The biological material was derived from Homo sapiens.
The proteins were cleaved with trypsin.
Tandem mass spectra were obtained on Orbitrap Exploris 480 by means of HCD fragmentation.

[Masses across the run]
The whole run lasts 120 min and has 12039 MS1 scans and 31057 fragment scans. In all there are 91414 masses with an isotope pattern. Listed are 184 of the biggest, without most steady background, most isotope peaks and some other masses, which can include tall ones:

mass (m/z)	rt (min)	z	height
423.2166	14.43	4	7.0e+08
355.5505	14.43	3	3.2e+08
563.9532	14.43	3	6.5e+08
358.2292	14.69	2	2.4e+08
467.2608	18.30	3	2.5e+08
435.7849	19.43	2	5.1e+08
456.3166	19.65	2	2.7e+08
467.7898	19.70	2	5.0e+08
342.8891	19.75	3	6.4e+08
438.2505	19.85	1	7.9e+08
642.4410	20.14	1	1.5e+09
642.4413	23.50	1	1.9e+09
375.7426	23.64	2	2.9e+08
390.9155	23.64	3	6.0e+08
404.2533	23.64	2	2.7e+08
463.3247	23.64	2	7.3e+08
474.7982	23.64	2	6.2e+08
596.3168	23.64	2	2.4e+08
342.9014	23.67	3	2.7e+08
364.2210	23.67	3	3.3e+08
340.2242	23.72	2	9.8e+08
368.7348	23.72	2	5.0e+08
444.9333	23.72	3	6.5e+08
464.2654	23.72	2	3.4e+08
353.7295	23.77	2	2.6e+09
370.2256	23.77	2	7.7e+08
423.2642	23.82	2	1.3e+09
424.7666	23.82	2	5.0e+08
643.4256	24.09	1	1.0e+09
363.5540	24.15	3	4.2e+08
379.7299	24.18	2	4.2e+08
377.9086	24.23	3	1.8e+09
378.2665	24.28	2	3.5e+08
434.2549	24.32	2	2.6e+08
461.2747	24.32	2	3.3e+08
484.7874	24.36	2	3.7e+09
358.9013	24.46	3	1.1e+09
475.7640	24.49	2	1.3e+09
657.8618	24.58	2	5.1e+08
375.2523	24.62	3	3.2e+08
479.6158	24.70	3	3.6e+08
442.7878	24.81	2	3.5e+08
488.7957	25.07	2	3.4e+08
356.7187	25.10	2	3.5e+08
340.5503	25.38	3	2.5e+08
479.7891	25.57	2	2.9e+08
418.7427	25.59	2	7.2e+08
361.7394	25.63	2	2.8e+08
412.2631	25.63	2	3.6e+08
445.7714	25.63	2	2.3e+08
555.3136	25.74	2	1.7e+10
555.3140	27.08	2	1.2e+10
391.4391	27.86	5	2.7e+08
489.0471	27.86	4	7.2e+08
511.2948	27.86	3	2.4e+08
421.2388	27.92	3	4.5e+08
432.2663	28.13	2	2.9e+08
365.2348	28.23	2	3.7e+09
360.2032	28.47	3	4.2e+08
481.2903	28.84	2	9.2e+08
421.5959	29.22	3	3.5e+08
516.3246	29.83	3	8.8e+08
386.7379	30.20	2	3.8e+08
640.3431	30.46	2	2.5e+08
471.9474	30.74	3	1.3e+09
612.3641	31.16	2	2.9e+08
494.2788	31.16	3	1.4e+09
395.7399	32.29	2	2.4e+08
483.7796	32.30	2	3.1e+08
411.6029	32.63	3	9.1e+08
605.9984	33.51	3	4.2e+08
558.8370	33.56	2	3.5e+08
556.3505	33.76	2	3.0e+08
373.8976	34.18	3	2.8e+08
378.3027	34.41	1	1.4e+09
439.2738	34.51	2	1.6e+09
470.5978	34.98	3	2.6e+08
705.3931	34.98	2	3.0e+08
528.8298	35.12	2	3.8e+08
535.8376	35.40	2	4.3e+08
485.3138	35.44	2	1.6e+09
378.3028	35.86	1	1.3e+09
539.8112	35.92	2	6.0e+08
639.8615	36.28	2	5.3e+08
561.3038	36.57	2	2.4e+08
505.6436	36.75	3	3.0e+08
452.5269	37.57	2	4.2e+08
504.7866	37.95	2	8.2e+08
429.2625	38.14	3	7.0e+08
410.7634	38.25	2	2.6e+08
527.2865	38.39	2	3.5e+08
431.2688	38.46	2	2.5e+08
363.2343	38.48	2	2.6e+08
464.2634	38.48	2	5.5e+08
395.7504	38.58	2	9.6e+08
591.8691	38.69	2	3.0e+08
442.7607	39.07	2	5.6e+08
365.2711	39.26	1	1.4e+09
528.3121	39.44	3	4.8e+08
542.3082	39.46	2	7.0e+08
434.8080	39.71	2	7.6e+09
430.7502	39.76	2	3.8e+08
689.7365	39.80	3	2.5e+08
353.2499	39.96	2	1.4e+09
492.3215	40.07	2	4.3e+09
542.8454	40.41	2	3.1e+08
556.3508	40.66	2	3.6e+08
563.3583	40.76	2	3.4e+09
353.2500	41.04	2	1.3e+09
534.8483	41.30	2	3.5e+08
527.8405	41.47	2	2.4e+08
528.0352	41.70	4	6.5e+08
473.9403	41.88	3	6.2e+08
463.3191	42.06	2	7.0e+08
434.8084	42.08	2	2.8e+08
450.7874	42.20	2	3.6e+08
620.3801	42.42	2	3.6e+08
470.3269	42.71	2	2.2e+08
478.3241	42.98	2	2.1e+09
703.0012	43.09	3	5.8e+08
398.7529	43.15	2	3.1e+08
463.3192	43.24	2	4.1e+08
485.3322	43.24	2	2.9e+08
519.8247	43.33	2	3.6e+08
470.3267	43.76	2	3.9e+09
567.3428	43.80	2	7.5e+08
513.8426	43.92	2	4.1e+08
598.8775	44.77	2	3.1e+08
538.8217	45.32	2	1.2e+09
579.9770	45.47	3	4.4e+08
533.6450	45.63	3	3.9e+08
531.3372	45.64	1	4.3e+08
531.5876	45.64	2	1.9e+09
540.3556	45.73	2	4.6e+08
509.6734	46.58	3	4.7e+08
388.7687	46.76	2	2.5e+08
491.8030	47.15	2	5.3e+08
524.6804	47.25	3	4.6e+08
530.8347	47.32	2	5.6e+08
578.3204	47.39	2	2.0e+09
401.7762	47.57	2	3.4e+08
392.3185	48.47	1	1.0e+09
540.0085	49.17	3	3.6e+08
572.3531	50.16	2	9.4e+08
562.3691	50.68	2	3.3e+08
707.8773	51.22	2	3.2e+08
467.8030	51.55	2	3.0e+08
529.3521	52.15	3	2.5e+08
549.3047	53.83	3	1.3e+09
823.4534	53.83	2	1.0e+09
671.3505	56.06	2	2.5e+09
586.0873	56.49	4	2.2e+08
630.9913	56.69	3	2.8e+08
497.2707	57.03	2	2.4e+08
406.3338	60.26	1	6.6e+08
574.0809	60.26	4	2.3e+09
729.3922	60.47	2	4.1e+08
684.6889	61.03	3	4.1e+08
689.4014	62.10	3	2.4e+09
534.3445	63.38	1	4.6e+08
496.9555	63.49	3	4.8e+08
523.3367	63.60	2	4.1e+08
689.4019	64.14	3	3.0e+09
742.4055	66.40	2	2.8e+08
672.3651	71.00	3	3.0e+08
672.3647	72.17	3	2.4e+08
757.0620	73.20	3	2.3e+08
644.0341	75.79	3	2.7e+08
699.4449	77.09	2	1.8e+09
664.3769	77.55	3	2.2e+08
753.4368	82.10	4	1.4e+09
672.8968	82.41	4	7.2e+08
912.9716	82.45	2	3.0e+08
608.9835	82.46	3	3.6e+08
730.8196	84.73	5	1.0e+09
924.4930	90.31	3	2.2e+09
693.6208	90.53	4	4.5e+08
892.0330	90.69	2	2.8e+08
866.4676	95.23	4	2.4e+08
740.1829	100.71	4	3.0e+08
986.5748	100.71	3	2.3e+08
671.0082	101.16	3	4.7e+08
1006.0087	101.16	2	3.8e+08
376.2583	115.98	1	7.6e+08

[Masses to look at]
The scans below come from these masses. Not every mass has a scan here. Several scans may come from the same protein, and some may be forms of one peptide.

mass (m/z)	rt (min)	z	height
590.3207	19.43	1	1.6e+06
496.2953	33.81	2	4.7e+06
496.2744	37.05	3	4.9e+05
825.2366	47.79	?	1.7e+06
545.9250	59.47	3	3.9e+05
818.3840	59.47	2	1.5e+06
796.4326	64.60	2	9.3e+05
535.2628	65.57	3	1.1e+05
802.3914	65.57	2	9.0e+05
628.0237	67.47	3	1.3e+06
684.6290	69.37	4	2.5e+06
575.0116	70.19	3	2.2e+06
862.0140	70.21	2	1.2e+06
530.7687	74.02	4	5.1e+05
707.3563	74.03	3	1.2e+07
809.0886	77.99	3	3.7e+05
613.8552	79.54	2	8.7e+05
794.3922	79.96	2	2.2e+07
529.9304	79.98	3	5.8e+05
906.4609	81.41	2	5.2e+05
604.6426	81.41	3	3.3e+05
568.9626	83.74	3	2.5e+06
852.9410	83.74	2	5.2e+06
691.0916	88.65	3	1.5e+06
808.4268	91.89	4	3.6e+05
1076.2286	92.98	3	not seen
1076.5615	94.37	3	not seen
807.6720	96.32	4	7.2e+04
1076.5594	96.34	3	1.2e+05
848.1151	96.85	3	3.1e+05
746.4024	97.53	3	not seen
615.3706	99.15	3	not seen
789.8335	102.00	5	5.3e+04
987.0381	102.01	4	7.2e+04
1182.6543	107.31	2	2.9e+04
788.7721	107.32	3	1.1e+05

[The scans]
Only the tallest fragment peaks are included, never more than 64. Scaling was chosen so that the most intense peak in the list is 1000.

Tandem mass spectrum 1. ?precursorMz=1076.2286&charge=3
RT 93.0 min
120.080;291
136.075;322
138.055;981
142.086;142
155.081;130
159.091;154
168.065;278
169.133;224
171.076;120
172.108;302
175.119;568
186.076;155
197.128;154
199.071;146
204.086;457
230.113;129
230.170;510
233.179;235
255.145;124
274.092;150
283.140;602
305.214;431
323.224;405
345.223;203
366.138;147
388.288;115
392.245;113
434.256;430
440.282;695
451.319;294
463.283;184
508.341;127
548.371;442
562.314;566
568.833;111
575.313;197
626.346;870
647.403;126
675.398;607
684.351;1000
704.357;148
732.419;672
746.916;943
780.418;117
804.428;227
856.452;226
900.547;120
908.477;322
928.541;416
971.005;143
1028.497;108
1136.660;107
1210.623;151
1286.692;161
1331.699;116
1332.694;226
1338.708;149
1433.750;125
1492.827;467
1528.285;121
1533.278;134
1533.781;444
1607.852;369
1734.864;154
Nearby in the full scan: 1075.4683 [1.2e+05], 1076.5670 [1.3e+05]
Matches:
  [TMTpro]-EQLGPVTQEFWDNLEK[TMTpro]ETEGLR: firm, 99%
From: Apolipoprotein A-I (APOA1, P02647)
Annotation: 746.92 -> y(10)++, 732.42 -> b(4), 675.40 -> b(3), 175.12 -> y(1), 562.31 -> b(2), 1492.83 -> y(10), 305.21 -> cleaved tag, 434.26 -> b(1), 928.54 -> b(6), 1607.85 -> y(11), 120.08 -> imm(F), 804.43 -> y(11)++, 345.22 -> y(3), 575.31 -> y(5), 1286.69 -> b(9), 1734.86 -> b(12), 159.09 -> imm(W), 704.36 -> y(6), 971.01 -> y(13)++, 647.40 -> a(3), 1433.75 -> b(10), 900.55 -> a(6), 568.83 -> y(7)++, 1136.66 -> y(7)

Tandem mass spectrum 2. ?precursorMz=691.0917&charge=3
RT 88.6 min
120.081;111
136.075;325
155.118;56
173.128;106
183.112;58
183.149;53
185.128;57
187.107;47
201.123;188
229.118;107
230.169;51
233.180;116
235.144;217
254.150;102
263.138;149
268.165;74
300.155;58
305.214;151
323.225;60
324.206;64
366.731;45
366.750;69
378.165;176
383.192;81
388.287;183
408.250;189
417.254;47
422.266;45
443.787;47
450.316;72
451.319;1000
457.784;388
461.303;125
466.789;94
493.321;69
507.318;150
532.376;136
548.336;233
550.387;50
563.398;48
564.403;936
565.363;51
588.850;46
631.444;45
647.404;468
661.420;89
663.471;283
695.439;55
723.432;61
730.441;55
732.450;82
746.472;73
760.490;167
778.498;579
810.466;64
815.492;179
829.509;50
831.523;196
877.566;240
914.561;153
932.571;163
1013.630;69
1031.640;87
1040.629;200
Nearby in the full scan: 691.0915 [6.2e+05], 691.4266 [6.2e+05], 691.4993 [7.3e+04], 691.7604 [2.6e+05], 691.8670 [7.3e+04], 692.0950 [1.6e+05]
Matches:
  VK[TMTpro]DLATVYVDVLK[TMTpro]: firm, 99%
From: Apolipoprotein A-I (APOA1, P02647)
Annotation: 451.32 -> y(1), 564.40 -> y(2), 778.50 -> y(4), 647.40 -> b(3), 457.78 -> b(6)-H2O++, 136.08 -> imm(Y), 663.47 -> y(3), 877.57 -> y(5), 548.34 -> K[TMTpro]D internal, 235.14 -> VY-CO internal, 1040.63 -> y(6), 831.52 -> b(5), 201.12 -> TV internal, 378.17 -> YVD internal, 760.49 -> b(4), 932.57 -> b(6), 914.56 -> b(6)-H2O, 305.21 -> cleaved tag, 507.32 -> b(7)-H2O++, 263.14 -> VY internal, 532.38 -> b(2), 229.12 -> DL internal, 173.13 -> TV-CO internal, 466.79 -> b(6)++, 661.42 -> K[TMTpro]DL internal, 1031.64 -> b(7), 1013.63 -> b(7)-H2O, 324.21 -> b(3)++, 183.11 -> TV-H2O internal, 300.16 -> DLA internal, 185.13 -> LA internal, 588.85 -> b(8)-H2O++

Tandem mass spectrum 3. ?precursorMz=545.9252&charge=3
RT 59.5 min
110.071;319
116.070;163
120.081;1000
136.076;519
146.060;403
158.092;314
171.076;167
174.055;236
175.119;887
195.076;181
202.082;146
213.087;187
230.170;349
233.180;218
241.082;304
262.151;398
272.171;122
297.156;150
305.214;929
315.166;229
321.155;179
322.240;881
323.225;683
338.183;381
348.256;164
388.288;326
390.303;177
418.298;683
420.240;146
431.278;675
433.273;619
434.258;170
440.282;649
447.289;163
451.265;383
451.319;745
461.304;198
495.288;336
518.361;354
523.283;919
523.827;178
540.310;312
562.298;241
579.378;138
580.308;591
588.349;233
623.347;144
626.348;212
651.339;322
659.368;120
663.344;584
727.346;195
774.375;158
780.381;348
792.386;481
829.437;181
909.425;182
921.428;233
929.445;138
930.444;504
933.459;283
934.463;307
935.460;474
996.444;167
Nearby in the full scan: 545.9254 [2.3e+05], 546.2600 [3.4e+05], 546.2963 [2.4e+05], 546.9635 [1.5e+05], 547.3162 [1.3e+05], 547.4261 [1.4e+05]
Matches:
  [TMTpro]-W[Dioxidation]QEEM[Oxidation]ELYR: good, 90%
From: Apolipoprotein A-I (APOA1, P02647)
Annotation: 305.21 -> cleaved tag, 523.28 -> b(1), 175.12 -> y(1), 580.31 -> y(4), 663.34 -> y(5)-CH4SO, 136.08 -> imm(Y), 792.39 -> y(6)-CH4SO, 451.27 -> y(3), 338.18 -> y(2), 780.38 -> b(3), 495.29 -> a(1), 651.34 -> b(2), 158.09 -> y(1)-NH3, 562.30 -> y(4)-H2O, 921.43 -> y(7)-CH4SO, 727.35 -> y(5), 909.43 -> b(4), 321.16 -> y(2)-NH3, 623.35 -> a(2)

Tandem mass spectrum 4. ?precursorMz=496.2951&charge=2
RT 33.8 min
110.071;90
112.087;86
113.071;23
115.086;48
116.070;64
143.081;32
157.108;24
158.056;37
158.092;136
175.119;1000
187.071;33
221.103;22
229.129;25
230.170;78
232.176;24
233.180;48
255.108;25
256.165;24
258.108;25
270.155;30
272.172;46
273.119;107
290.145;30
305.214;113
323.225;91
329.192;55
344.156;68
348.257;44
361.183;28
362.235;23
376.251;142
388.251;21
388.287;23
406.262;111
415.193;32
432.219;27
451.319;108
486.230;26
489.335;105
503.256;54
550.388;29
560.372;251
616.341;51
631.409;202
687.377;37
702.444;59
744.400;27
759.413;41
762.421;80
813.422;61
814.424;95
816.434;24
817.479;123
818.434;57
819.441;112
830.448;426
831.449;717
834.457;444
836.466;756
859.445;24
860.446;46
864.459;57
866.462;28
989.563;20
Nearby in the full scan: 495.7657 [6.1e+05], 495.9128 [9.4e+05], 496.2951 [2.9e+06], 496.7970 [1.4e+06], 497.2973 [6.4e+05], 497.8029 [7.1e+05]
Matches:
  [TMTpro]-ALAAADR: firm, 99%
From: Ubiquitin-like modifier-activating enzyme ATG7 (ATG7, O95352)
Annotation: 175.12 -> y(1), 560.37 -> b(3), 631.41 -> b(4), 376.25 -> b(1), 158.09 -> y(1)-NH3, 817.48 -> b(6), 305.21 -> cleaved tag, 273.12 -> y(2)-NH3, 489.34 -> b(2), 112.09 -> imm(R-NH3), 344.16 -> y(3)-NH3, 702.44 -> b(5), 503.26 -> y(5), 616.34 -> y(6), 348.26 -> a(1), 415.19 -> y(4)-NH3, 290.15 -> y(2), 361.18 -> y(3), 432.22 -> y(4), 486.23 -> y(5)-NH3, 258.11 -> AAD internal, 157.11 -> y(1)-H2O, 256.17 -> LAA internal

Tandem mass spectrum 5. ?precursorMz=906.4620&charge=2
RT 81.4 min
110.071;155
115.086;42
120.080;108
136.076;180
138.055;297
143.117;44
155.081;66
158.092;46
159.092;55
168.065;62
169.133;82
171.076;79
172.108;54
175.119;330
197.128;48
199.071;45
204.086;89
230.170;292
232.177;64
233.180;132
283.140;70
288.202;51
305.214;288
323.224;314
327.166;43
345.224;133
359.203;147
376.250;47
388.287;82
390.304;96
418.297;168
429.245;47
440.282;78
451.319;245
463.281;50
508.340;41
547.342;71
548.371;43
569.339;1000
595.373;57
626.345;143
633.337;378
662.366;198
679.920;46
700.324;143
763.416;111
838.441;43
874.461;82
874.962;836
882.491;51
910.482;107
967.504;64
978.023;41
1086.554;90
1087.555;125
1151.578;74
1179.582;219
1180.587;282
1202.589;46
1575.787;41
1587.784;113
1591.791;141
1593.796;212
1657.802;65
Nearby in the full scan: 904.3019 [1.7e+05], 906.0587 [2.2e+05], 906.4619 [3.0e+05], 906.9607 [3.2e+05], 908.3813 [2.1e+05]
Matches:
  [TMTpro]-LEDTFGPDPTM[Oxidation]IR: firm, 99%
From: CCN family member 2 (CCN2, P29279)
Annotation: 569.34 -> y(5)-CH4SO, 633.34 -> y(5), 175.12 -> y(1), 305.21 -> cleaved tag, 1180.59 -> b(8) isotope, 1179.58 -> b(8), 662.37 -> b(3), 418.30 -> b(1), 763.42 -> b(4), 120.08 -> imm(F), 910.48 -> b(5), 390.30 -> a(1), 1086.55 -> y(10)-CH4SO, 874.46 -> precursor-CH4SO++, 547.34 -> b(2), 967.50 -> b(6), 288.20 -> y(2), 882.49 -> a(5), 158.09 -> y(1)-NH3, 838.44 -> y(8)-CH4SO

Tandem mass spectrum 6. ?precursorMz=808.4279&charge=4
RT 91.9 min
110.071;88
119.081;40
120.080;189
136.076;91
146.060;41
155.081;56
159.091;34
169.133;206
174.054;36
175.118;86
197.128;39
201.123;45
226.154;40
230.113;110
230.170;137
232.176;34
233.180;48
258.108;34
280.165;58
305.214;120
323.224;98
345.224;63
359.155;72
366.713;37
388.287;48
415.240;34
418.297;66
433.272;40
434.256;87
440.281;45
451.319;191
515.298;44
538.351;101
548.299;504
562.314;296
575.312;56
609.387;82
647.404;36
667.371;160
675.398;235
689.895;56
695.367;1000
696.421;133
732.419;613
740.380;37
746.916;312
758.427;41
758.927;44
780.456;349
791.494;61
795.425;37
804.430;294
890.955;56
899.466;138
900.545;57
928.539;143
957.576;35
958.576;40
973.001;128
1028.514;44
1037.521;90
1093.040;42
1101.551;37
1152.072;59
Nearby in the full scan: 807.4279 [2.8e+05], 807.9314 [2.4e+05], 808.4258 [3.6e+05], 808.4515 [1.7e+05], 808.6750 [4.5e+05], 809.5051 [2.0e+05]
Relative to scan 1, the neutral mass is about 4.02 Da heavier. The peaks in common include that scan's b(3), b(4), b(6), y(1), y(3), y(5), y(10)++ and y(11)++. Moved by the same mass, divided by the ion's charge: scan 1's y(13)++ to 973.00.
Matches:
  [TMTpro]-EQLGPVTQEFW[Trp->Kynurenin]DNLEK[TMTpro]ETEGLR: good, 90%
From: Apolipoprotein A-I (APOA1, P02647)
Annotation: 732.42 -> b(4), 746.92 -> y(10)++, 562.31 -> b(2), 804.43 -> y(11)++, 675.40 -> b(3), 169.13 -> PV-CO internal, 120.08 -> imm(F), 928.54 -> b(6), 899.47 -> y(12)++, 973.00 -> y(13)++, 305.21 -> cleaved tag, 230.11 -> TQ internal, 1037.52 -> y(14)++, 434.26 -> b(1), 175.12 -> y(1), 359.16 -> TQE internal, 345.22 -> y(3), 1152.07 -> y(16)++, 900.55 -> a(6), 155.08 -> GP internal, 689.90 -> y(9)++, 890.96 -> y(12)-NH3++, 575.31 -> y(5), 201.12 -> VT internal, 1028.51 -> y(14)-H2O++, 1093.04 -> y(15)-NH3++, 197.13 -> PV internal, 795.43 -> y(11)-H2O++, 1101.55 -> y(15)++, 647.40 -> a(3), 258.11 -> QE internal, 159.09 -> imm(W)

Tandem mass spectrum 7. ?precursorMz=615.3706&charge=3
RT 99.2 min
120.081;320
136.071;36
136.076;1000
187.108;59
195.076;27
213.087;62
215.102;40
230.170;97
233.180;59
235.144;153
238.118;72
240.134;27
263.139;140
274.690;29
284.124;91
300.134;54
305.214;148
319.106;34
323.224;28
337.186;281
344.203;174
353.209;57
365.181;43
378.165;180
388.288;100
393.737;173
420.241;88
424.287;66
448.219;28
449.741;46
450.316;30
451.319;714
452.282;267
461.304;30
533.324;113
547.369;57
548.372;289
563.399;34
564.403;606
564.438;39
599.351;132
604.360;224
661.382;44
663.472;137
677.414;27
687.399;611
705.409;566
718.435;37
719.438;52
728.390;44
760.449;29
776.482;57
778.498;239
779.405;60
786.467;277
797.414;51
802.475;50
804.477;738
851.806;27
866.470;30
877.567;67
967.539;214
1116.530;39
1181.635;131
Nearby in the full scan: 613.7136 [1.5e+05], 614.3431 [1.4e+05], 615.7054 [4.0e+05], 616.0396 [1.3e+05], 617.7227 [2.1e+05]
Relative to scan 2, this peptide measures about 227.16 Da lighter. The peaks in common include that scan's y(1), y(2), y(3), y(4) and y(5). Moved by the same mass: that scan's b(3) to 420.24 (b(1) here), b(4) to 533.32 (b(2) here), b(5) to 604.36 (b(3) here), b(6) to 705.41 (b(4) here), b(7) to 804.48 (b(5) here).
Matches:
  [TMTpro]-DLATVYVDVLK[TMTpro]: firm, 99%
From: Apolipoprotein A-I (APOA1, P02647)
Annotation: 136.08 -> imm(Y), 804.48 -> b(5), 451.32 -> y(1), 687.40 -> b(4)-H2O, 564.40 -> y(2), 705.41 -> b(4), 786.47 -> b(5)-H2O, 778.50 -> y(4), 604.36 -> b(3), 967.54 -> b(6), 378.17 -> YVD internal, 235.14 -> VY-CO internal, 305.21 -> cleaved tag, 263.14 -> VY internal, 663.47 -> y(3), 1181.64 -> b(8), 533.32 -> b(2), 420.24 -> b(1), 877.57 -> y(5), 187.11 -> VD-CO internal, 776.48 -> a(5), 215.10 -> VD internal, 677.41 -> a(4)

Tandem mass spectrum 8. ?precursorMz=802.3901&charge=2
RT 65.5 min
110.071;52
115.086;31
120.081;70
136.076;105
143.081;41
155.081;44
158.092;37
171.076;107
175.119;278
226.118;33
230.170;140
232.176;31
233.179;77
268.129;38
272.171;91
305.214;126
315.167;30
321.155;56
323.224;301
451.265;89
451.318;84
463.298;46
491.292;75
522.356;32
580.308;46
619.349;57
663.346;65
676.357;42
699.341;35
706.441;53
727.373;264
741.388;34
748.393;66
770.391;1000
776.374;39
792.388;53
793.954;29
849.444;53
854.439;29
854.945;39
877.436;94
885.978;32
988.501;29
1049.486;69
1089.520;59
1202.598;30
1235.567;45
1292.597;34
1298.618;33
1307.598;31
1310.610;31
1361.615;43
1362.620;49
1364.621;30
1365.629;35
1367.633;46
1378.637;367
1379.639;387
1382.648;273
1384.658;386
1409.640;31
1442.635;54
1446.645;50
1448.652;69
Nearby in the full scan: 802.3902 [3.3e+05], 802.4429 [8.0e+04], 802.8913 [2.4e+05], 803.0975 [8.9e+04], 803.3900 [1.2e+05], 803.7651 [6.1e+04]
Against scan 3, this peptide measures about 31.99 Da lighter. Recurring here: scan 3's y(1), y(3) and y(4). Moved by the same mass: scan 3's b(1) to 491.29, b(2) to 619.35, b(3) to 748.39, b(4) to 877.44.
Matches:
  [TMTpro]-WQEEM[Oxidation]ELYR: firm, 99%
From: Apolipoprotein A-I (APOA1, P02647)
Annotation: 770.39 -> precursor-CH4SO++, 175.12 -> y(1), 305.21 -> cleaved tag, 136.08 -> imm(Y), 877.44 -> b(4), 451.27 -> y(3), 491.29 -> b(1), 1049.49 -> y(8)-CH4SO, 748.39 -> b(3), 663.35 -> y(5)-CH4SO, 1089.52 -> b(6)-CH4SO, 619.35 -> b(2), 321.16 -> y(2)-NH3, 849.44 -> a(4), 792.39 -> y(6)-CH4SO, 463.30 -> a(1), 580.31 -> y(4), 158.09 -> y(1)-NH3, 1202.60 -> b(7)-CH4SO

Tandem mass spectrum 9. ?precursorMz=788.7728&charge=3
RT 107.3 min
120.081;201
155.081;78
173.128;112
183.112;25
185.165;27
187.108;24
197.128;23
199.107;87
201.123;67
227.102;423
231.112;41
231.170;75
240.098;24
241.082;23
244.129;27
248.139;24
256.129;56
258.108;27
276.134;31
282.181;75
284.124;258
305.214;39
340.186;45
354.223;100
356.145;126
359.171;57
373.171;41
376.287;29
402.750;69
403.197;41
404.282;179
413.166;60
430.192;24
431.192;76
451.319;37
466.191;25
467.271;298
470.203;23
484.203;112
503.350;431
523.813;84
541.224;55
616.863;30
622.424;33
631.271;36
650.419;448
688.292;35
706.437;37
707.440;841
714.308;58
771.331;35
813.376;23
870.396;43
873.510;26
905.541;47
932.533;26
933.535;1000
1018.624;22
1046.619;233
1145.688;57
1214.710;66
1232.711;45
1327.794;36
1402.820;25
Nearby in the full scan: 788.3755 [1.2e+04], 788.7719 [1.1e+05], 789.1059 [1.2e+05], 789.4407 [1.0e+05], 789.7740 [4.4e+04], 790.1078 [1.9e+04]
Matches:
  [TMTpro]-VVFGPELVSLGPEEQFTVL: firm, 99%
From: Major vault protein (MVP, Q14764)
Annotation: 933.54 -> b(6), 707.44 -> b(4), 650.42 -> b(3), 503.35 -> b(2), 227.10 -> PE internal, 284.12 -> GPE internal, 1046.62 -> b(7), 120.08 -> imm(F), 404.28 -> b(1), 356.15 -> PEE internal, 484.20 -> PEEQ internal, 173.13 -> SL-CO internal, 199.11 -> PE-CO internal, 155.08 -> GP internal, 431.19 -> FGPE internal, 231.17 -> y(2), 201.12 -> SL internal, 1214.71 -> b(9)-H2O, 413.17 -> GPEE internal, 1145.69 -> b(8), 905.54 -> a(6), 340.19 -> PEL internal, 1232.71 -> b(9), 305.21 -> cleaved tag, 1327.79 -> b(10)-H2O, 631.27 -> PEEQF internal, 622.42 -> a(3), 276.13 -> QF internal, 376.29 -> a(1), 258.11 -> EQ internal, 183.11 -> SL-H2O internal, 1402.82 -> b(11), 187.11 -> VS internal, 240.10 -> EQ-H2O internal, 248.14 -> QF-CO internal, 1018.62 -> a(7)

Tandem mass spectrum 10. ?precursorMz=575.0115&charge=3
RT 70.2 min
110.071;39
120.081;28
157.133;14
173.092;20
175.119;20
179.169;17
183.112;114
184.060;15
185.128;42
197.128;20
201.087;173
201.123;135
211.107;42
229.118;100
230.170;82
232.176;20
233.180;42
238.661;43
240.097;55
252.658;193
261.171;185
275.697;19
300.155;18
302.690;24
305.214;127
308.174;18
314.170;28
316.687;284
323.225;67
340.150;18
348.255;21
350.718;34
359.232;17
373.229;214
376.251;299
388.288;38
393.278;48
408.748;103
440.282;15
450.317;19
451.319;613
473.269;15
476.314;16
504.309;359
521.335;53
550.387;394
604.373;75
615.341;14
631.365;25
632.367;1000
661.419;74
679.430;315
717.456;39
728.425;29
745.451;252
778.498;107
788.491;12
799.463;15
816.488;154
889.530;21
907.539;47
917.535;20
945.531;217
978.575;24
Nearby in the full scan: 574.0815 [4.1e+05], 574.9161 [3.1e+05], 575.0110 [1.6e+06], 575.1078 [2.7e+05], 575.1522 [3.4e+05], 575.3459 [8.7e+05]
Matches:
  [TMTpro]-AQQLAEVEVK[TMTpro]: firm, 99%
From: Major vault protein (MVP, Q14764)
Annotation: 632.37 -> b(3), 451.32 -> y(1), 550.39 -> y(2), 504.31 -> b(2), 679.43 -> y(3), 376.25 -> b(1), 745.45 -> b(4), 945.53 -> b(6), 201.09 -> AE internal, 816.49 -> b(5), 201.12 -> EV-CO internal, 305.21 -> cleaved tag, 778.50 -> y(4), 229.12 -> EV internal, 604.37 -> a(3), 661.42 -> y(3)-H2O, 907.54 -> y(5), 211.11 -> EV-H2O internal, 185.13 -> LA internal, 717.46 -> a(4), 728.43 -> b(4)-NH3, 314.17 -> LAE internal, 978.58 -> y(6), 348.26 -> a(1), 889.53 -> y(5)-H2O, 173.09 -> AE-CO internal, 917.54 -> a(6), 275.70 -> y(2)++, 300.16 -> AEV internal, 476.31 -> a(2), 799.46 -> b(5)-NH3, 615.34 -> b(3)-NH3, 157.13 -> LA-CO internal, 788.49 -> a(5)

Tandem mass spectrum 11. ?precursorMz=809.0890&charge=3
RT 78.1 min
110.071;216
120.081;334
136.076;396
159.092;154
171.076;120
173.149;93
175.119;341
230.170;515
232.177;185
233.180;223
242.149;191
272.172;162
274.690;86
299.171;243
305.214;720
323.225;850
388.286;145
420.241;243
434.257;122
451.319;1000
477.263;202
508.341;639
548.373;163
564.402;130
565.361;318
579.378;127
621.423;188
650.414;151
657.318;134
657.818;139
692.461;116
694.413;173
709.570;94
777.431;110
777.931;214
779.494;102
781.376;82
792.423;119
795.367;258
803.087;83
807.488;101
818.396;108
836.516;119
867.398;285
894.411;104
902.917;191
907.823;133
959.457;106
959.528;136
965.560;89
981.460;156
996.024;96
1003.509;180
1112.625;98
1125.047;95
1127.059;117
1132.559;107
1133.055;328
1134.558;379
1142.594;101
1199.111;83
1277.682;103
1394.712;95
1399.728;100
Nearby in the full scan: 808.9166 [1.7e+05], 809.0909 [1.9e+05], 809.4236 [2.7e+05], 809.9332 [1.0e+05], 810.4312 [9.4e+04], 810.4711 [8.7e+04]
Matches:
  [TMTpro]-DSGRDYVSQ[Deamidated]FEGSALGK[TMTpro]: good, 90%
From: Apolipoprotein A-I (APOA1, P02647)
Annotation: 451.32 -> y(1), 305.21 -> cleaved tag, 508.34 -> y(2), 136.08 -> imm(Y), 120.08 -> imm(F), 867.40 -> b(13)++, 795.37 -> b(11)++, 420.24 -> b(1), 242.15 -> ALG internal, 902.92 -> b(14)++, 621.42 -> y(3), 1003.51 -> y(16)++, 981.46 -> b(6)-NH3, 657.82 -> b(9)++ isotope, 657.32 -> b(9)++, 836.52 -> y(6), 692.46 -> y(4), 818.40 -> b(5)-NH3, 959.46 -> b(15)++, 894.41 -> b(14)-NH3++, 779.49 -> y(5), 1112.63 -> y(8), 965.56 -> y(7), 803.09 -> precursor-H2O+++

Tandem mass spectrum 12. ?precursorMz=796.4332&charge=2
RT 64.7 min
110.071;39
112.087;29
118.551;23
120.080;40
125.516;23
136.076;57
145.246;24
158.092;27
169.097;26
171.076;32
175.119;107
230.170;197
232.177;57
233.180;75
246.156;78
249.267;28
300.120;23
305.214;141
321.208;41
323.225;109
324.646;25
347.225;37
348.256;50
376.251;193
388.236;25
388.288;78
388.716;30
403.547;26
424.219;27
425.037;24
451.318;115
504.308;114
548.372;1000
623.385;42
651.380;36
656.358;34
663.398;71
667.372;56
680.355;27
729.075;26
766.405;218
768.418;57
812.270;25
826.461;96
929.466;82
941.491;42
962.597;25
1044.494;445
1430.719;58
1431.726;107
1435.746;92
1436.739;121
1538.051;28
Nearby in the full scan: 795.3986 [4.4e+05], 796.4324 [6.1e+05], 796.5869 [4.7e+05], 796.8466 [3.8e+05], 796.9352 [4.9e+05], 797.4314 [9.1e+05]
Matches:
  [TMTpro]-AQFDYDPK[TMTpro]: firm, 99%
From: 55 kDa erythrocyte membrane protein (MPP1, Q00013)
Annotation: 548.37 -> y(2), 1044.49 -> b(6), 766.41 -> b(4), 376.25 -> b(1), 305.21 -> cleaved tag, 451.32 -> y(1), 504.31 -> b(2), 826.46 -> y(4), 929.47 -> b(5), 663.40 -> y(3), 136.08 -> imm(Y), 348.26 -> a(1), 941.49 -> y(5), 623.39 -> a(3), 120.08 -> imm(F), 651.38 -> b(3)

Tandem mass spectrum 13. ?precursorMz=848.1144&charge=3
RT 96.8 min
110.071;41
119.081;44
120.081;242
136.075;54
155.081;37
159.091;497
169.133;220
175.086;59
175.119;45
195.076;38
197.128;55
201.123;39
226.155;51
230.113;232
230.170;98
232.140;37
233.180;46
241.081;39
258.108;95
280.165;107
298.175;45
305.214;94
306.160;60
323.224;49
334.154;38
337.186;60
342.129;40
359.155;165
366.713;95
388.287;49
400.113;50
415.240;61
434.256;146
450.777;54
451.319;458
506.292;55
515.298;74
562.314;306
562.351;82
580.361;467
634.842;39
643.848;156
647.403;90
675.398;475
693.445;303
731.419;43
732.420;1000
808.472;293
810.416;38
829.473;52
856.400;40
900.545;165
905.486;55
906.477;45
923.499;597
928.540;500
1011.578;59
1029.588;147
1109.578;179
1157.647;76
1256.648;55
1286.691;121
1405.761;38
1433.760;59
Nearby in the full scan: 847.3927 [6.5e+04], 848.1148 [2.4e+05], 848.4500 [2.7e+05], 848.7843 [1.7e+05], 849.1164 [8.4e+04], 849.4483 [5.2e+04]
Compared with scan 1, this peptide measures about 684.34 Da lighter. Recurring here: scan 1's b(1), b(2), b(3), b(4), b(6), b(9) and b(10). Shifted by that mass: scan 1's y(10) to 808.47 (y(4) here), y(11) to 923.50 (y(5) here).
Matches:
  [TMTpro]-EQLGPVTQEFWDN[Deamidated]LEK[TMTpro]: firm, 99%
From: Apolipoprotein A-I (APOA1, P02647)
Annotation: 732.42 -> b(4), 923.50 -> y(5), 928.54 -> b(6), 159.09 -> imm(W), 675.40 -> b(3), 580.36 -> y(2), 451.32 -> y(1), 562.31 -> b(2), 693.45 -> y(3), 808.47 -> y(4), 120.08 -> imm(F), 230.11 -> TQ internal, 169.13 -> PV-CO internal, 1109.58 -> y(6), 359.16 -> TQE internal, 900.55 -> a(6), 1029.59 -> b(7), 434.26 -> b(1), 1286.69 -> b(9), 280.17 -> PVT-H2O internal, 258.11 -> QE internal, 305.21 -> cleaved tag, 647.40 -> a(3), 562.35 -> y(2)-H2O, 1157.65 -> b(8), 306.16 -> FW-CO internal, 1433.76 -> b(10), 1011.58 -> b(7)-H2O, 1256.65 -> y(7), 905.49 -> y(5)-H2O, 197.13 -> PV internal, 829.47 -> b(5), 906.48 -> y(5)-NH3, 298.18 -> PVT internal, 201.12 -> VT internal, 334.15 -> FW internal, 1405.76 -> a(10), 155.08 -> GP internal

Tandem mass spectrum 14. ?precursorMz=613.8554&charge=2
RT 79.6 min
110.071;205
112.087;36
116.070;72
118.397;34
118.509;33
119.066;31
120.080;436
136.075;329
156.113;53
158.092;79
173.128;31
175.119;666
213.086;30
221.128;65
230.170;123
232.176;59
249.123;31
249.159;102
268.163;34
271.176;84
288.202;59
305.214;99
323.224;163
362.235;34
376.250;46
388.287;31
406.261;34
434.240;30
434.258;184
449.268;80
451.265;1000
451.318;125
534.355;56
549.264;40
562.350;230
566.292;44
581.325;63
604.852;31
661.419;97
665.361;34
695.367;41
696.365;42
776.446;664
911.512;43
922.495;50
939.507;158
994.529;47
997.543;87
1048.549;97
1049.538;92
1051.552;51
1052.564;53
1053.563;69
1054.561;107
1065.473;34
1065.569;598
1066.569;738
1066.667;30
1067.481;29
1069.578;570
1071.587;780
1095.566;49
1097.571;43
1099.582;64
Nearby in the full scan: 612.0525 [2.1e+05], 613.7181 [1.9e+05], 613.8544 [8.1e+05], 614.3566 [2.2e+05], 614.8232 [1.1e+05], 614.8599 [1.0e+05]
Matches:
  [TMTpro]-GSLVDYLR: firm, 99%
From: Tyrosine-protein kinase CSK (CSK, P41240)
Annotation: 451.27 -> y(3), 175.12 -> y(1), 776.45 -> b(5), 136.08 -> imm(Y), 562.35 -> b(3), 939.51 -> b(6), 305.21 -> cleaved tag, 661.42 -> b(4), 271.18 -> y(2)-NH3, 449.27 -> b(2), 158.09 -> y(1)-NH3, 288.20 -> y(2), 534.36 -> a(3), 566.29 -> y(4), 911.51 -> a(6), 549.26 -> y(4)-NH3, 112.09 -> imm(R-NH3), 665.36 -> y(5), 362.24 -> b(1), 604.85 -> precursor-H2O++, 434.24 -> y(3)-NH3

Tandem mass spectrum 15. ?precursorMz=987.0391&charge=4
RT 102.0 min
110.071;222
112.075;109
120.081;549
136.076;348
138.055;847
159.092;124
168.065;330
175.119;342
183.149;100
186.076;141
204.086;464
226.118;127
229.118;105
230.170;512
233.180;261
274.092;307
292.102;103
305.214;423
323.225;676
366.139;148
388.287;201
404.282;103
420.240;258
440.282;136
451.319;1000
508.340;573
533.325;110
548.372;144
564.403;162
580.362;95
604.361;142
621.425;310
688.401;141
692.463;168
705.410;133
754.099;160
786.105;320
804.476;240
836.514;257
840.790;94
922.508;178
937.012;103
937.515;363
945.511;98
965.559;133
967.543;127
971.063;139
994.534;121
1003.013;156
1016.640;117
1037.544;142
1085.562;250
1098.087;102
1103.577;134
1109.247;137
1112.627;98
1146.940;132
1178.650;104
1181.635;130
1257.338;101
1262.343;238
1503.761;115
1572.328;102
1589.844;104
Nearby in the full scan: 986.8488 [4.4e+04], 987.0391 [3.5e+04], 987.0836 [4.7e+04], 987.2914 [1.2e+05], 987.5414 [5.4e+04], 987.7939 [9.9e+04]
Relative to scan 7, the neutral mass is about 2101.04 Da heavier. Recurring here: that scan's b(1), b(2), b(3), b(4), b(5), b(6), b(8) and y(1).
Matches:
  [TMTpro]-DLATVYVDVLK[TMTpro]DSGRDYVSQFEGSALGK[TMTpro]: firm, 99%
From: Apolipoprotein A-I (APOA1, P02647)
Annotation: 451.32 -> y(1), 508.34 -> y(2), 120.08 -> imm(F), 305.21 -> cleaved tag, 136.08 -> imm(Y), 786.11 -> b(16)+++, 621.43 -> y(3), 420.24 -> b(1), 836.51 -> y(6), 804.48 -> b(5), 692.46 -> y(4), 1003.01 -> y(16)++, 604.36 -> b(3), 971.06 -> b(12)++, 965.56 -> y(7), 705.41 -> b(4), 1181.64 -> b(8), 967.54 -> b(6), 533.33 -> b(2), 1589.84 -> y(12), 1178.65 -> b(16)++, 1112.63 -> y(8)

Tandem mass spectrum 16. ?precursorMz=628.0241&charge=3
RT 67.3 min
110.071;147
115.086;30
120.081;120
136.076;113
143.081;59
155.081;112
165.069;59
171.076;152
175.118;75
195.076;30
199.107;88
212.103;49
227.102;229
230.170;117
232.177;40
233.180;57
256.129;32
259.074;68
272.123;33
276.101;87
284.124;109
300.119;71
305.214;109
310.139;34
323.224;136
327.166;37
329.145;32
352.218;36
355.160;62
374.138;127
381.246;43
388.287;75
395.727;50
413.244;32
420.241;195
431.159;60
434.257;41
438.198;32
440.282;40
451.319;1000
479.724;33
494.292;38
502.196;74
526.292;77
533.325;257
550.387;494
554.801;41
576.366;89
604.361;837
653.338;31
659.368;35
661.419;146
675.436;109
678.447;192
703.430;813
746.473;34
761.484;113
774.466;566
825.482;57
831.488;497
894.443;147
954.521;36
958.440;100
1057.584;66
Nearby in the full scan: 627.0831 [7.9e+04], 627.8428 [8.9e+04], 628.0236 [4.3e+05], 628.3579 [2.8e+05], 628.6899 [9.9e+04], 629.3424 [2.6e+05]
Matches:
  [TMTpro]-DLAVAGPEM[Oxidation]QVK[TMTpro]: firm, 99%
From: Major vault protein (MVP, Q14764)
Annotation: 451.32 -> y(1), 604.36 -> b(3), 703.43 -> b(4), 774.47 -> b(5), 831.49 -> b(6), 550.39 -> y(2), 533.33 -> b(2), 227.10 -> PE internal, 420.24 -> b(1), 678.45 -> y(3), 661.42 -> y(3)-NH3, 374.14 -> PEM[Oxidation] internal, 761.48 -> y(4)-CH4SO, 155.08 -> GP internal, 675.44 -> a(4), 305.21 -> cleaved tag, 284.12 -> GPE internal, 576.37 -> a(3), 199.11 -> PE-CO internal, 276.10 -> M[Oxidation]Q internal, 526.29 -> y(6)++, 502.20 -> PEM[Oxidation]Q internal, 1057.58 -> b(8), 355.16 -> AGPE internal, 431.16 -> GPEM[Oxidation] internal, 825.48 -> y(4), 381.25 -> y(4)-CH4SO++, 554.80 -> y(7)++, 494.29 -> y(6)-CH4SO++, 954.52 -> y(5), 746.47 -> a(5), 413.24 -> y(4)++

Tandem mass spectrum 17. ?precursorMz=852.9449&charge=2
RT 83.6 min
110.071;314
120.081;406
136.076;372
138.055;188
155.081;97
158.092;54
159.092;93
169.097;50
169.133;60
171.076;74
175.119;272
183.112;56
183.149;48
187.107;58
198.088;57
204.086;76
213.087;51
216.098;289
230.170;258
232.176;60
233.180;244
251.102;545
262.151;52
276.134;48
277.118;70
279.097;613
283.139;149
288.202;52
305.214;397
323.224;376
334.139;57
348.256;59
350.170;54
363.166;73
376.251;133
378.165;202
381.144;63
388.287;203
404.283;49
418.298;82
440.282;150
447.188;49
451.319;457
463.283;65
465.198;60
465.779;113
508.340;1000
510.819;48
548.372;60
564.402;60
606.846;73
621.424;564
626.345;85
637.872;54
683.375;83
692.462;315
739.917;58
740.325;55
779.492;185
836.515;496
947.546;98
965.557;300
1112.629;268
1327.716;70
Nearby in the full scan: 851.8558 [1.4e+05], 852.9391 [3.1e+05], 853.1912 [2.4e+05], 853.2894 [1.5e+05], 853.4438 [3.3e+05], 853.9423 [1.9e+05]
Against scan 15, the neutral mass is about 2240.25 Da lighter. The peaks in common include scan 15's y(1), y(2), y(3), y(4), y(6), y(7) and y(8).
Matches:
  DYVSQFEGSALGK[TMTpro]: good, 90%
From: Apolipoprotein A-I (APOA1, P02647)
Annotation: 508.34 -> y(2), 279.10 -> b(2), 621.42 -> y(3), 251.10 -> a(2), 836.52 -> y(6), 451.32 -> y(1), 120.08 -> imm(F), 305.21 -> cleaved tag, 136.08 -> imm(Y), 692.46 -> y(4), 965.56 -> y(7), 216.10 -> SQ internal, 1112.63 -> y(8), 378.17 -> b(3), 779.49 -> y(5), 947.55 -> y(7)-H2O, 363.17 -> SQF internal, 277.12 -> FE internal, 1327.72 -> y(10), 465.20 -> b(4), 187.11 -> VS internal, 334.14 -> FEG internal, 198.09 -> SQ-H2O internal, 740.33 -> b(6), 350.17 -> a(3), 169.10 -> VS-H2O internal, 447.19 -> b(4)-H2O, 276.13 -> QF internal

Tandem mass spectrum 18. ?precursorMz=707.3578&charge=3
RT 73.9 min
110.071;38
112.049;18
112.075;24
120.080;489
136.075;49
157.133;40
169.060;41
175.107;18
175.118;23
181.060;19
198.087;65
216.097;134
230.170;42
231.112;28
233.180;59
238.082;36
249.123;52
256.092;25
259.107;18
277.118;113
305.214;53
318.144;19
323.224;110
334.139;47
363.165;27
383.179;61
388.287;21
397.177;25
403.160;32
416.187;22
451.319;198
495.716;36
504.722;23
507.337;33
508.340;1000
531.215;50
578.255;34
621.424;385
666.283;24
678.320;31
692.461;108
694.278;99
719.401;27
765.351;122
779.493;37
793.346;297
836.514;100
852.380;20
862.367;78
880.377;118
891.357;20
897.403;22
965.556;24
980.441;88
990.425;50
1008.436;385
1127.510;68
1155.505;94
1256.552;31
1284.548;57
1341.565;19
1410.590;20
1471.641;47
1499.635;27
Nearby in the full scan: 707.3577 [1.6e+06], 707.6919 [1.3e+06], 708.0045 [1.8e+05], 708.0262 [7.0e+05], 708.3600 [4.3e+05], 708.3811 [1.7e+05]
Relative to scan 11, this peptide measures about 305.19 Da lighter. Recurring here: that scan's y(1), y(2), y(3), y(4), y(5), y(6) and y(7). Moved by the same mass, divided by the ion's charge: that scan's b(9)++ to 504.72.
Matches:
  DSGRDYVSQFEGSALGK[TMTpro]: firm, 99%
From: Apolipoprotein A-I (APOA1, P02647)
Annotation: 508.34 -> y(2), 120.08 -> imm(F), 1008.44 -> b(9), 621.42 -> y(3), 793.35 -> b(7), 451.32 -> y(1), 216.10 -> SQ internal, 765.35 -> a(7), 880.38 -> b(8), 277.12 -> FE internal, 692.46 -> y(4), 836.51 -> y(6), 694.28 -> b(6), 1155.51 -> b(10), 980.44 -> a(9), 862.37 -> b(8)-H2O, 1127.51 -> a(10), 198.09 -> SQ-H2O internal, 1284.55 -> b(11), 305.21 -> cleaved tag, 249.12 -> FE-CO internal, 990.43 -> b(9)-H2O, 531.22 -> b(5), 136.08 -> imm(Y), 334.14 -> FEG internal, 1471.64 -> a(14), 779.49 -> y(5), 495.72 -> b(9)-H2O++, 578.26 -> b(10)++, 1256.55 -> a(11), 363.17 -> SQF internal, 1499.64 -> b(14), 397.18 -> b(7)++, 965.56 -> y(7), 666.28 -> a(6), 504.72 -> b(9)++, 416.19 -> b(4), 1410.59 -> b(13)-H2O, 852.38 -> a(8), 1341.57 -> b(12), 259.11 -> FE-H2O internal

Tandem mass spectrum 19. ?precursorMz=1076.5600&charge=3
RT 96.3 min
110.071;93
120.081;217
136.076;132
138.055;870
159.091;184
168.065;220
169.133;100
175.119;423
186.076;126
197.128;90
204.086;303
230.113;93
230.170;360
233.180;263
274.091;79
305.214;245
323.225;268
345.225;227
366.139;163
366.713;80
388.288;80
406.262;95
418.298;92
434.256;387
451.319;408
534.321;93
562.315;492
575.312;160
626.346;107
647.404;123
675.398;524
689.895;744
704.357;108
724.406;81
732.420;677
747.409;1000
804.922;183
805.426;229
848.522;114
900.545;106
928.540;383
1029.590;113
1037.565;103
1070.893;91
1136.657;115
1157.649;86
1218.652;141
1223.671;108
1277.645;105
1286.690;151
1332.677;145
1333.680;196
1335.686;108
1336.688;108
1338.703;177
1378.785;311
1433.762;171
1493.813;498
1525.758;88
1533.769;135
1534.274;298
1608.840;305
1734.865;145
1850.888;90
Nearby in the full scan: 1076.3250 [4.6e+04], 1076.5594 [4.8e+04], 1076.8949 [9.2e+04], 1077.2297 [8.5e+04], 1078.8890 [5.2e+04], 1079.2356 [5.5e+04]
Relative to scan 1, this peptide measures about 0.99 Da heavier. Recurring here: scan 1's b(9), b(10), b(12), y(1), y(3), y(5), y(6) and y(7). Moved by the same mass, divided by the ion's charge: that scan's y(10) to 1493.81, y(10)++ to 747.41, y(11) to 1608.84, y(11)++ to 804.92.
Matches:
  [TMTpro]-EQLGPVTQEFWDN[Deamidated]LEK[TMTpro]ETEGLR: firm, 99%
From: Apolipoprotein A-I (APOA1, P02647)
Annotation: 747.41 -> y(10)++, 689.90 -> y(9)++, 732.42 -> b(4), 675.40 -> b(3), 1493.81 -> y(10), 562.32 -> b(2), 175.12 -> y(1), 434.26 -> b(1), 928.54 -> b(6), 1378.79 -> y(9), 1608.84 -> y(11), 305.21 -> cleaved tag, 805.43 -> y(11)++ isotope, 345.23 -> y(3), 120.08 -> imm(F), 1333.68 -> y(20)++, 159.09 -> imm(W), 804.92 -> y(11)++, 1433.76 -> b(10), 575.31 -> y(5), 1286.69 -> b(9), 1734.87 -> b(12), 647.40 -> a(3), 1136.66 -> y(7), 1029.59 -> b(7), 704.36 -> y(6), 900.55 -> a(6), 169.13 -> PV-CO internal, 406.26 -> a(1), 230.11 -> TQ internal, 534.32 -> a(2), 1070.89 -> precursor-NH3+++, 197.13 -> PV internal, 1157.65 -> b(8)

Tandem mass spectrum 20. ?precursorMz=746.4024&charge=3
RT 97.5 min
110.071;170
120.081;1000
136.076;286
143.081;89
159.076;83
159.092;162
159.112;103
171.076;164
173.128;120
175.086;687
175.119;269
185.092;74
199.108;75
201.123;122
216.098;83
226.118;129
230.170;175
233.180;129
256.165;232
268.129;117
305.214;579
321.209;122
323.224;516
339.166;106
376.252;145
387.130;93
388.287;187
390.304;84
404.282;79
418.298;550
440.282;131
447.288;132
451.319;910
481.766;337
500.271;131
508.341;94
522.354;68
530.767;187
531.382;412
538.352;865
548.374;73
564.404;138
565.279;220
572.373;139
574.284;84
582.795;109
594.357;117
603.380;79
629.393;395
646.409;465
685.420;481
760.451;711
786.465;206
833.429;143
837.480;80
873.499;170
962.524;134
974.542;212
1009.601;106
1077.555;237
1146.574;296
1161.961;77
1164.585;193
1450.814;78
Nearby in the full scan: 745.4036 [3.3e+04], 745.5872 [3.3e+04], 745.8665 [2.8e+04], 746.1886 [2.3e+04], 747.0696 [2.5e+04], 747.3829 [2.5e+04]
Matches:
  [TMTpro]-LLDNW[Oxidation]DSVTSTFSK[TMTpro]: good, 90%
From: Apolipoprotein A-I (APOA1, P02647)
Annotation: 120.08 -> imm(F), 451.32 -> y(1), 538.35 -> y(2), 760.45 -> b(4), 305.21 -> cleaved tag, 418.30 -> b(1), 685.42 -> y(3), 646.41 -> b(3), 531.38 -> b(2), 1146.57 -> b(7)-H2O, 1077.56 -> b(6), 974.54 -> y(6), 786.47 -> y(4), 1164.59 -> b(7), 873.50 -> y(5), 159.09 -> imm(W), 962.52 -> b(5), 201.12 -> VT internal, 173.13 -> VT-CO internal, 390.30 -> a(1)

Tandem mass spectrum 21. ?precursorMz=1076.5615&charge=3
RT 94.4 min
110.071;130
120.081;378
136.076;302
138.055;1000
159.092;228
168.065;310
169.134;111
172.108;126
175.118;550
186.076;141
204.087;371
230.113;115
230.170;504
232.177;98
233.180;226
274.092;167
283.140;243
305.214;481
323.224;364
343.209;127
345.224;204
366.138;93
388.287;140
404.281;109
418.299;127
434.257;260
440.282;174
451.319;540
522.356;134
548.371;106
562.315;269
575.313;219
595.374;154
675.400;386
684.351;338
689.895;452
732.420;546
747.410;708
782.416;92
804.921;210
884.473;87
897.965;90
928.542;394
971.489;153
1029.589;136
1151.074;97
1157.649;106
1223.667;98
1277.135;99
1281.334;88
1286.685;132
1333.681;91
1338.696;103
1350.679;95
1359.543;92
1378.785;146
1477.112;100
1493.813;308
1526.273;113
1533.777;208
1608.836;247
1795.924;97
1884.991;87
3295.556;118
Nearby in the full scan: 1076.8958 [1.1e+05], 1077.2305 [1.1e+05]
The same precursor as scan 19, but 2 min earlier. The peaks in common include that scan's y(5), y(9), y(9)++, y(10), y(10)++, y(11), y(11)++ and y(20)++.
Matches:
  [TMTpro]-EQLGPVTQEFWDN[Deamidated]LEK[TMTpro]ETEGLR: firm, 99%
From: Apolipoprotein A-I (APOA1, P02647)
Annotation: 747.41 -> y(10)++, 175.12 -> y(1), 732.42 -> b(4), 305.21 -> cleaved tag, 689.90 -> y(9)++, 928.54 -> b(6), 675.40 -> b(3), 120.08 -> imm(F), 1493.81 -> y(10), 562.32 -> b(2), 434.26 -> b(1), 1608.84 -> y(11), 159.09 -> imm(W), 575.31 -> y(5), 804.92 -> y(11)++, 345.22 -> y(3), 971.49 -> y(13)++, 1378.79 -> y(9), 1029.59 -> b(7), 1286.69 -> b(9), 230.11 -> TQ internal, 1157.65 -> b(8), 1277.14 -> y(19)++, 1333.68 -> y(20)++, 897.97 -> y(12)++

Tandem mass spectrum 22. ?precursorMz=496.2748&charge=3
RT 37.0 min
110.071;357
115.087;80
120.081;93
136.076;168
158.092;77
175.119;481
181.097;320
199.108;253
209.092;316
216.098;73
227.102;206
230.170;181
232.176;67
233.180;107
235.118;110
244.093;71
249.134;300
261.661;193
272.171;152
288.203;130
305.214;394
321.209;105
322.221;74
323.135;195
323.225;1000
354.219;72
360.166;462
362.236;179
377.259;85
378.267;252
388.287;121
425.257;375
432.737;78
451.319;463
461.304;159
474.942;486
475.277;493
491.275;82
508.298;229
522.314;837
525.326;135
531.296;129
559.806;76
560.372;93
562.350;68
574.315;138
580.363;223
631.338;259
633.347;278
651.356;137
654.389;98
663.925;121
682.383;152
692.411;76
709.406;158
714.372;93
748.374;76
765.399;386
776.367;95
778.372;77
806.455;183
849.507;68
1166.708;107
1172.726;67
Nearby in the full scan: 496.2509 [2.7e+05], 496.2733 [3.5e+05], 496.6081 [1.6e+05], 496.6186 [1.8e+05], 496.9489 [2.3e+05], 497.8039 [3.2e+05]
Matches:
  [TMTpro]-GPDGM[Oxidation]ALPRPR: good, 90%
From: Major vault protein (MVP, Q14764)
Annotation: 475.28 -> precursor-CH4SO+++ isotope, 474.94 -> precursor-CH4SO+++, 175.12 -> y(1), 305.21 -> cleaved tag, 631.34 -> b(4), 508.30 -> y(4)-NH3, 362.24 -> b(1), 272.17 -> y(2), 574.32 -> b(3), 525.33 -> y(4), 714.37 -> b(5)-CH4SO, 158.09 -> y(1)-NH3, 778.37 -> b(5), 849.51 -> y(8)-CH4SO

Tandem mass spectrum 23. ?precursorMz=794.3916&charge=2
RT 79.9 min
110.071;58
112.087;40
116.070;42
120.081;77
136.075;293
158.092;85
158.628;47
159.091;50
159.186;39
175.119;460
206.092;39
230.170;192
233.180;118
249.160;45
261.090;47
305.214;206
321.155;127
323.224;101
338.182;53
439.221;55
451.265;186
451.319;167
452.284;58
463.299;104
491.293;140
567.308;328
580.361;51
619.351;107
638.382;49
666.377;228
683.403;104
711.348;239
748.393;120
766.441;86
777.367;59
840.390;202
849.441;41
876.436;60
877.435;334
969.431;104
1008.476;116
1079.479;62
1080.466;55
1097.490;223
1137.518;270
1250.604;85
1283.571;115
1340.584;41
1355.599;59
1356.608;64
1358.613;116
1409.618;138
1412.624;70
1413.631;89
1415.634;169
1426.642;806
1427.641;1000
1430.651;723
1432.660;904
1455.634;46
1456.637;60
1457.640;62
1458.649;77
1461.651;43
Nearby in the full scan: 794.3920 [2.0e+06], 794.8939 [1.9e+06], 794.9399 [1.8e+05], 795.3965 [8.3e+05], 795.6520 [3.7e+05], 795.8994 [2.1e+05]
Compared with scan 8, this peptide measures about 16.00 Da lighter. Recurring here: that scan's b(1), b(2), b(3), b(4), y(1) and y(3).
Matches:
  [TMTpro]-WQEEMELYR: firm, 99%
From: Apolipoprotein A-I (APOA1, P02647)
Annotation: 175.12 -> y(1), 877.44 -> b(4), 136.08 -> imm(Y), 1137.52 -> b(6), 711.35 -> y(5), 1097.49 -> y(8), 305.21 -> cleaved tag, 840.39 -> y(6), 451.27 -> y(3), 491.29 -> b(1), 321.16 -> y(2)-NH3, 748.39 -> b(3), 1008.48 -> b(5), 619.35 -> b(2), 463.30 -> a(1), 969.43 -> y(7), 158.09 -> y(1)-NH3, 1250.60 -> b(7), 1079.48 -> y(8)-H2O, 1080.47 -> y(8)-NH3, 338.18 -> y(2), 159.09 -> imm(W), 849.44 -> a(4), 112.09 -> imm(R-NH3)

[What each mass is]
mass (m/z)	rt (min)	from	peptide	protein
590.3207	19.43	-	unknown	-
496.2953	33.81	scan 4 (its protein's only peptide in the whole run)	[TMTpro]-ALAAADR	ATG7 (rests on one peptide)
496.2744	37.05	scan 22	[TMTpro]-GPDGM[Oxidation]ALPRPR	MVP
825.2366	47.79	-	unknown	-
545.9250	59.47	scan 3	[TMTpro]-W[Dioxidation]QEEM[Oxidation]ELYR	APOA1
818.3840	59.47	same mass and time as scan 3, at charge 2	[TMTpro]-W[Dioxidation]QEEM[Oxidation]ELYR	APOA1
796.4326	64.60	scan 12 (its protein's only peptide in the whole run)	[TMTpro]-AQFDYDPK[TMTpro]	MPP1 (rests on one peptide)
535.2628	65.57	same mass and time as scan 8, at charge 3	[TMTpro]-WQEEM[Oxidation]ELYR	APOA1
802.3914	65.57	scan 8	[TMTpro]-WQEEM[Oxidation]ELYR	APOA1
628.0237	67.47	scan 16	[TMTpro]-DLAVAGPEM[Oxidation]QVK[TMTpro]	MVP
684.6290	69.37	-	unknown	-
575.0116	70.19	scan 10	[TMTpro]-AQQLAEVEVK[TMTpro]	MVP
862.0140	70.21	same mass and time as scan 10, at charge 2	[TMTpro]-AQQLAEVEVK[TMTpro]	MVP
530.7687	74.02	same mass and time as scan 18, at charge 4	DSGRDYVSQFEGSALGK[TMTpro]	APOA1
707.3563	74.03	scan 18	DSGRDYVSQFEGSALGK[TMTpro]	APOA1
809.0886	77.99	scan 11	[TMTpro]-DSGRDYVSQ[Deamidated]FEGSALGK[TMTpro]	APOA1
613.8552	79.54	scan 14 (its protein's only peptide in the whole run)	[TMTpro]-GSLVDYLR	CSK (rests on one peptide)
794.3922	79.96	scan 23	[TMTpro]-WQEEMELYR	APOA1
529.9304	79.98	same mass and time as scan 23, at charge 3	[TMTpro]-WQEEMELYR	APOA1
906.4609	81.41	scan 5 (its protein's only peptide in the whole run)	[TMTpro]-LEDTFGPDPTM[Oxidation]IR	CCN2 (rests on one peptide)
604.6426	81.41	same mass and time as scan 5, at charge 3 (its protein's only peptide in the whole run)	[TMTpro]-LEDTFGPDPTM[Oxidation]IR	CCN2 (rests on one peptide)
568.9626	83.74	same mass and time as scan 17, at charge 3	DYVSQFEGSALGK[TMTpro]	APOA1
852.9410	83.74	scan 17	DYVSQFEGSALGK[TMTpro]	APOA1
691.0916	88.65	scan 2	VK[TMTpro]DLATVYVDVLK[TMTpro]	APOA1
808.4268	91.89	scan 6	[TMTpro]-EQLGPVTQEFW[Trp->Kynurenin]DNLEK[TMTpro]ETEGLR	APOA1
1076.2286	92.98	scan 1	[TMTpro]-EQLGPVTQEFWDNLEK[TMTpro]ETEGLR	APOA1
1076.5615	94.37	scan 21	[TMTpro]-EQLGPVTQEFWDN[Deamidated]LEK[TMTpro]ETEGLR	APOA1
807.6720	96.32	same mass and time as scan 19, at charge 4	[TMTpro]-EQLGPVTQEFWDN[Deamidated]LEK[TMTpro]ETEGLR	APOA1
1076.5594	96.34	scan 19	[TMTpro]-EQLGPVTQEFWDN[Deamidated]LEK[TMTpro]ETEGLR	APOA1
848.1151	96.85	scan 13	[TMTpro]-EQLGPVTQEFWDN[Deamidated]LEK[TMTpro]	APOA1
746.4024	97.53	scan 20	[TMTpro]-LLDNW[Oxidation]DSVTSTFSK[TMTpro]	APOA1
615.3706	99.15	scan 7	[TMTpro]-DLATVYVDVLK[TMTpro]	APOA1
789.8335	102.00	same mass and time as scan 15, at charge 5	[TMTpro]-DLATVYVDVLK[TMTpro]DSGRDYVSQFEGSALGK[TMTpro]	APOA1
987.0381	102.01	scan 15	[TMTpro]-DLATVYVDVLK[TMTpro]DSGRDYVSQFEGSALGK[TMTpro]	APOA1
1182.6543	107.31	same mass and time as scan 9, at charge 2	[TMTpro]-VVFGPELVSLGPEEQFTVL	MVP
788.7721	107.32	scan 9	[TMTpro]-VVFGPELVSLGPEEQFTVL	MVP

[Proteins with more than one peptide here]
- Scans 1, 2, 3, 6, 7, 8, 11, 13, 15, 17, 18, 19, 20, 21 and 23: 9 peptides of Apolipoprotein A-I (APOA1, P02647). These scans cover residues 35-64, 70-83, 86-107 and 132-140 of its 267 residues.
- Scans 9, 10, 16 and 22: 4 peptides of Major vault protein (MVP, Q14764). These scans cover residues 480-498, 613-623, 784-793 and 809-820 of its 893 residues.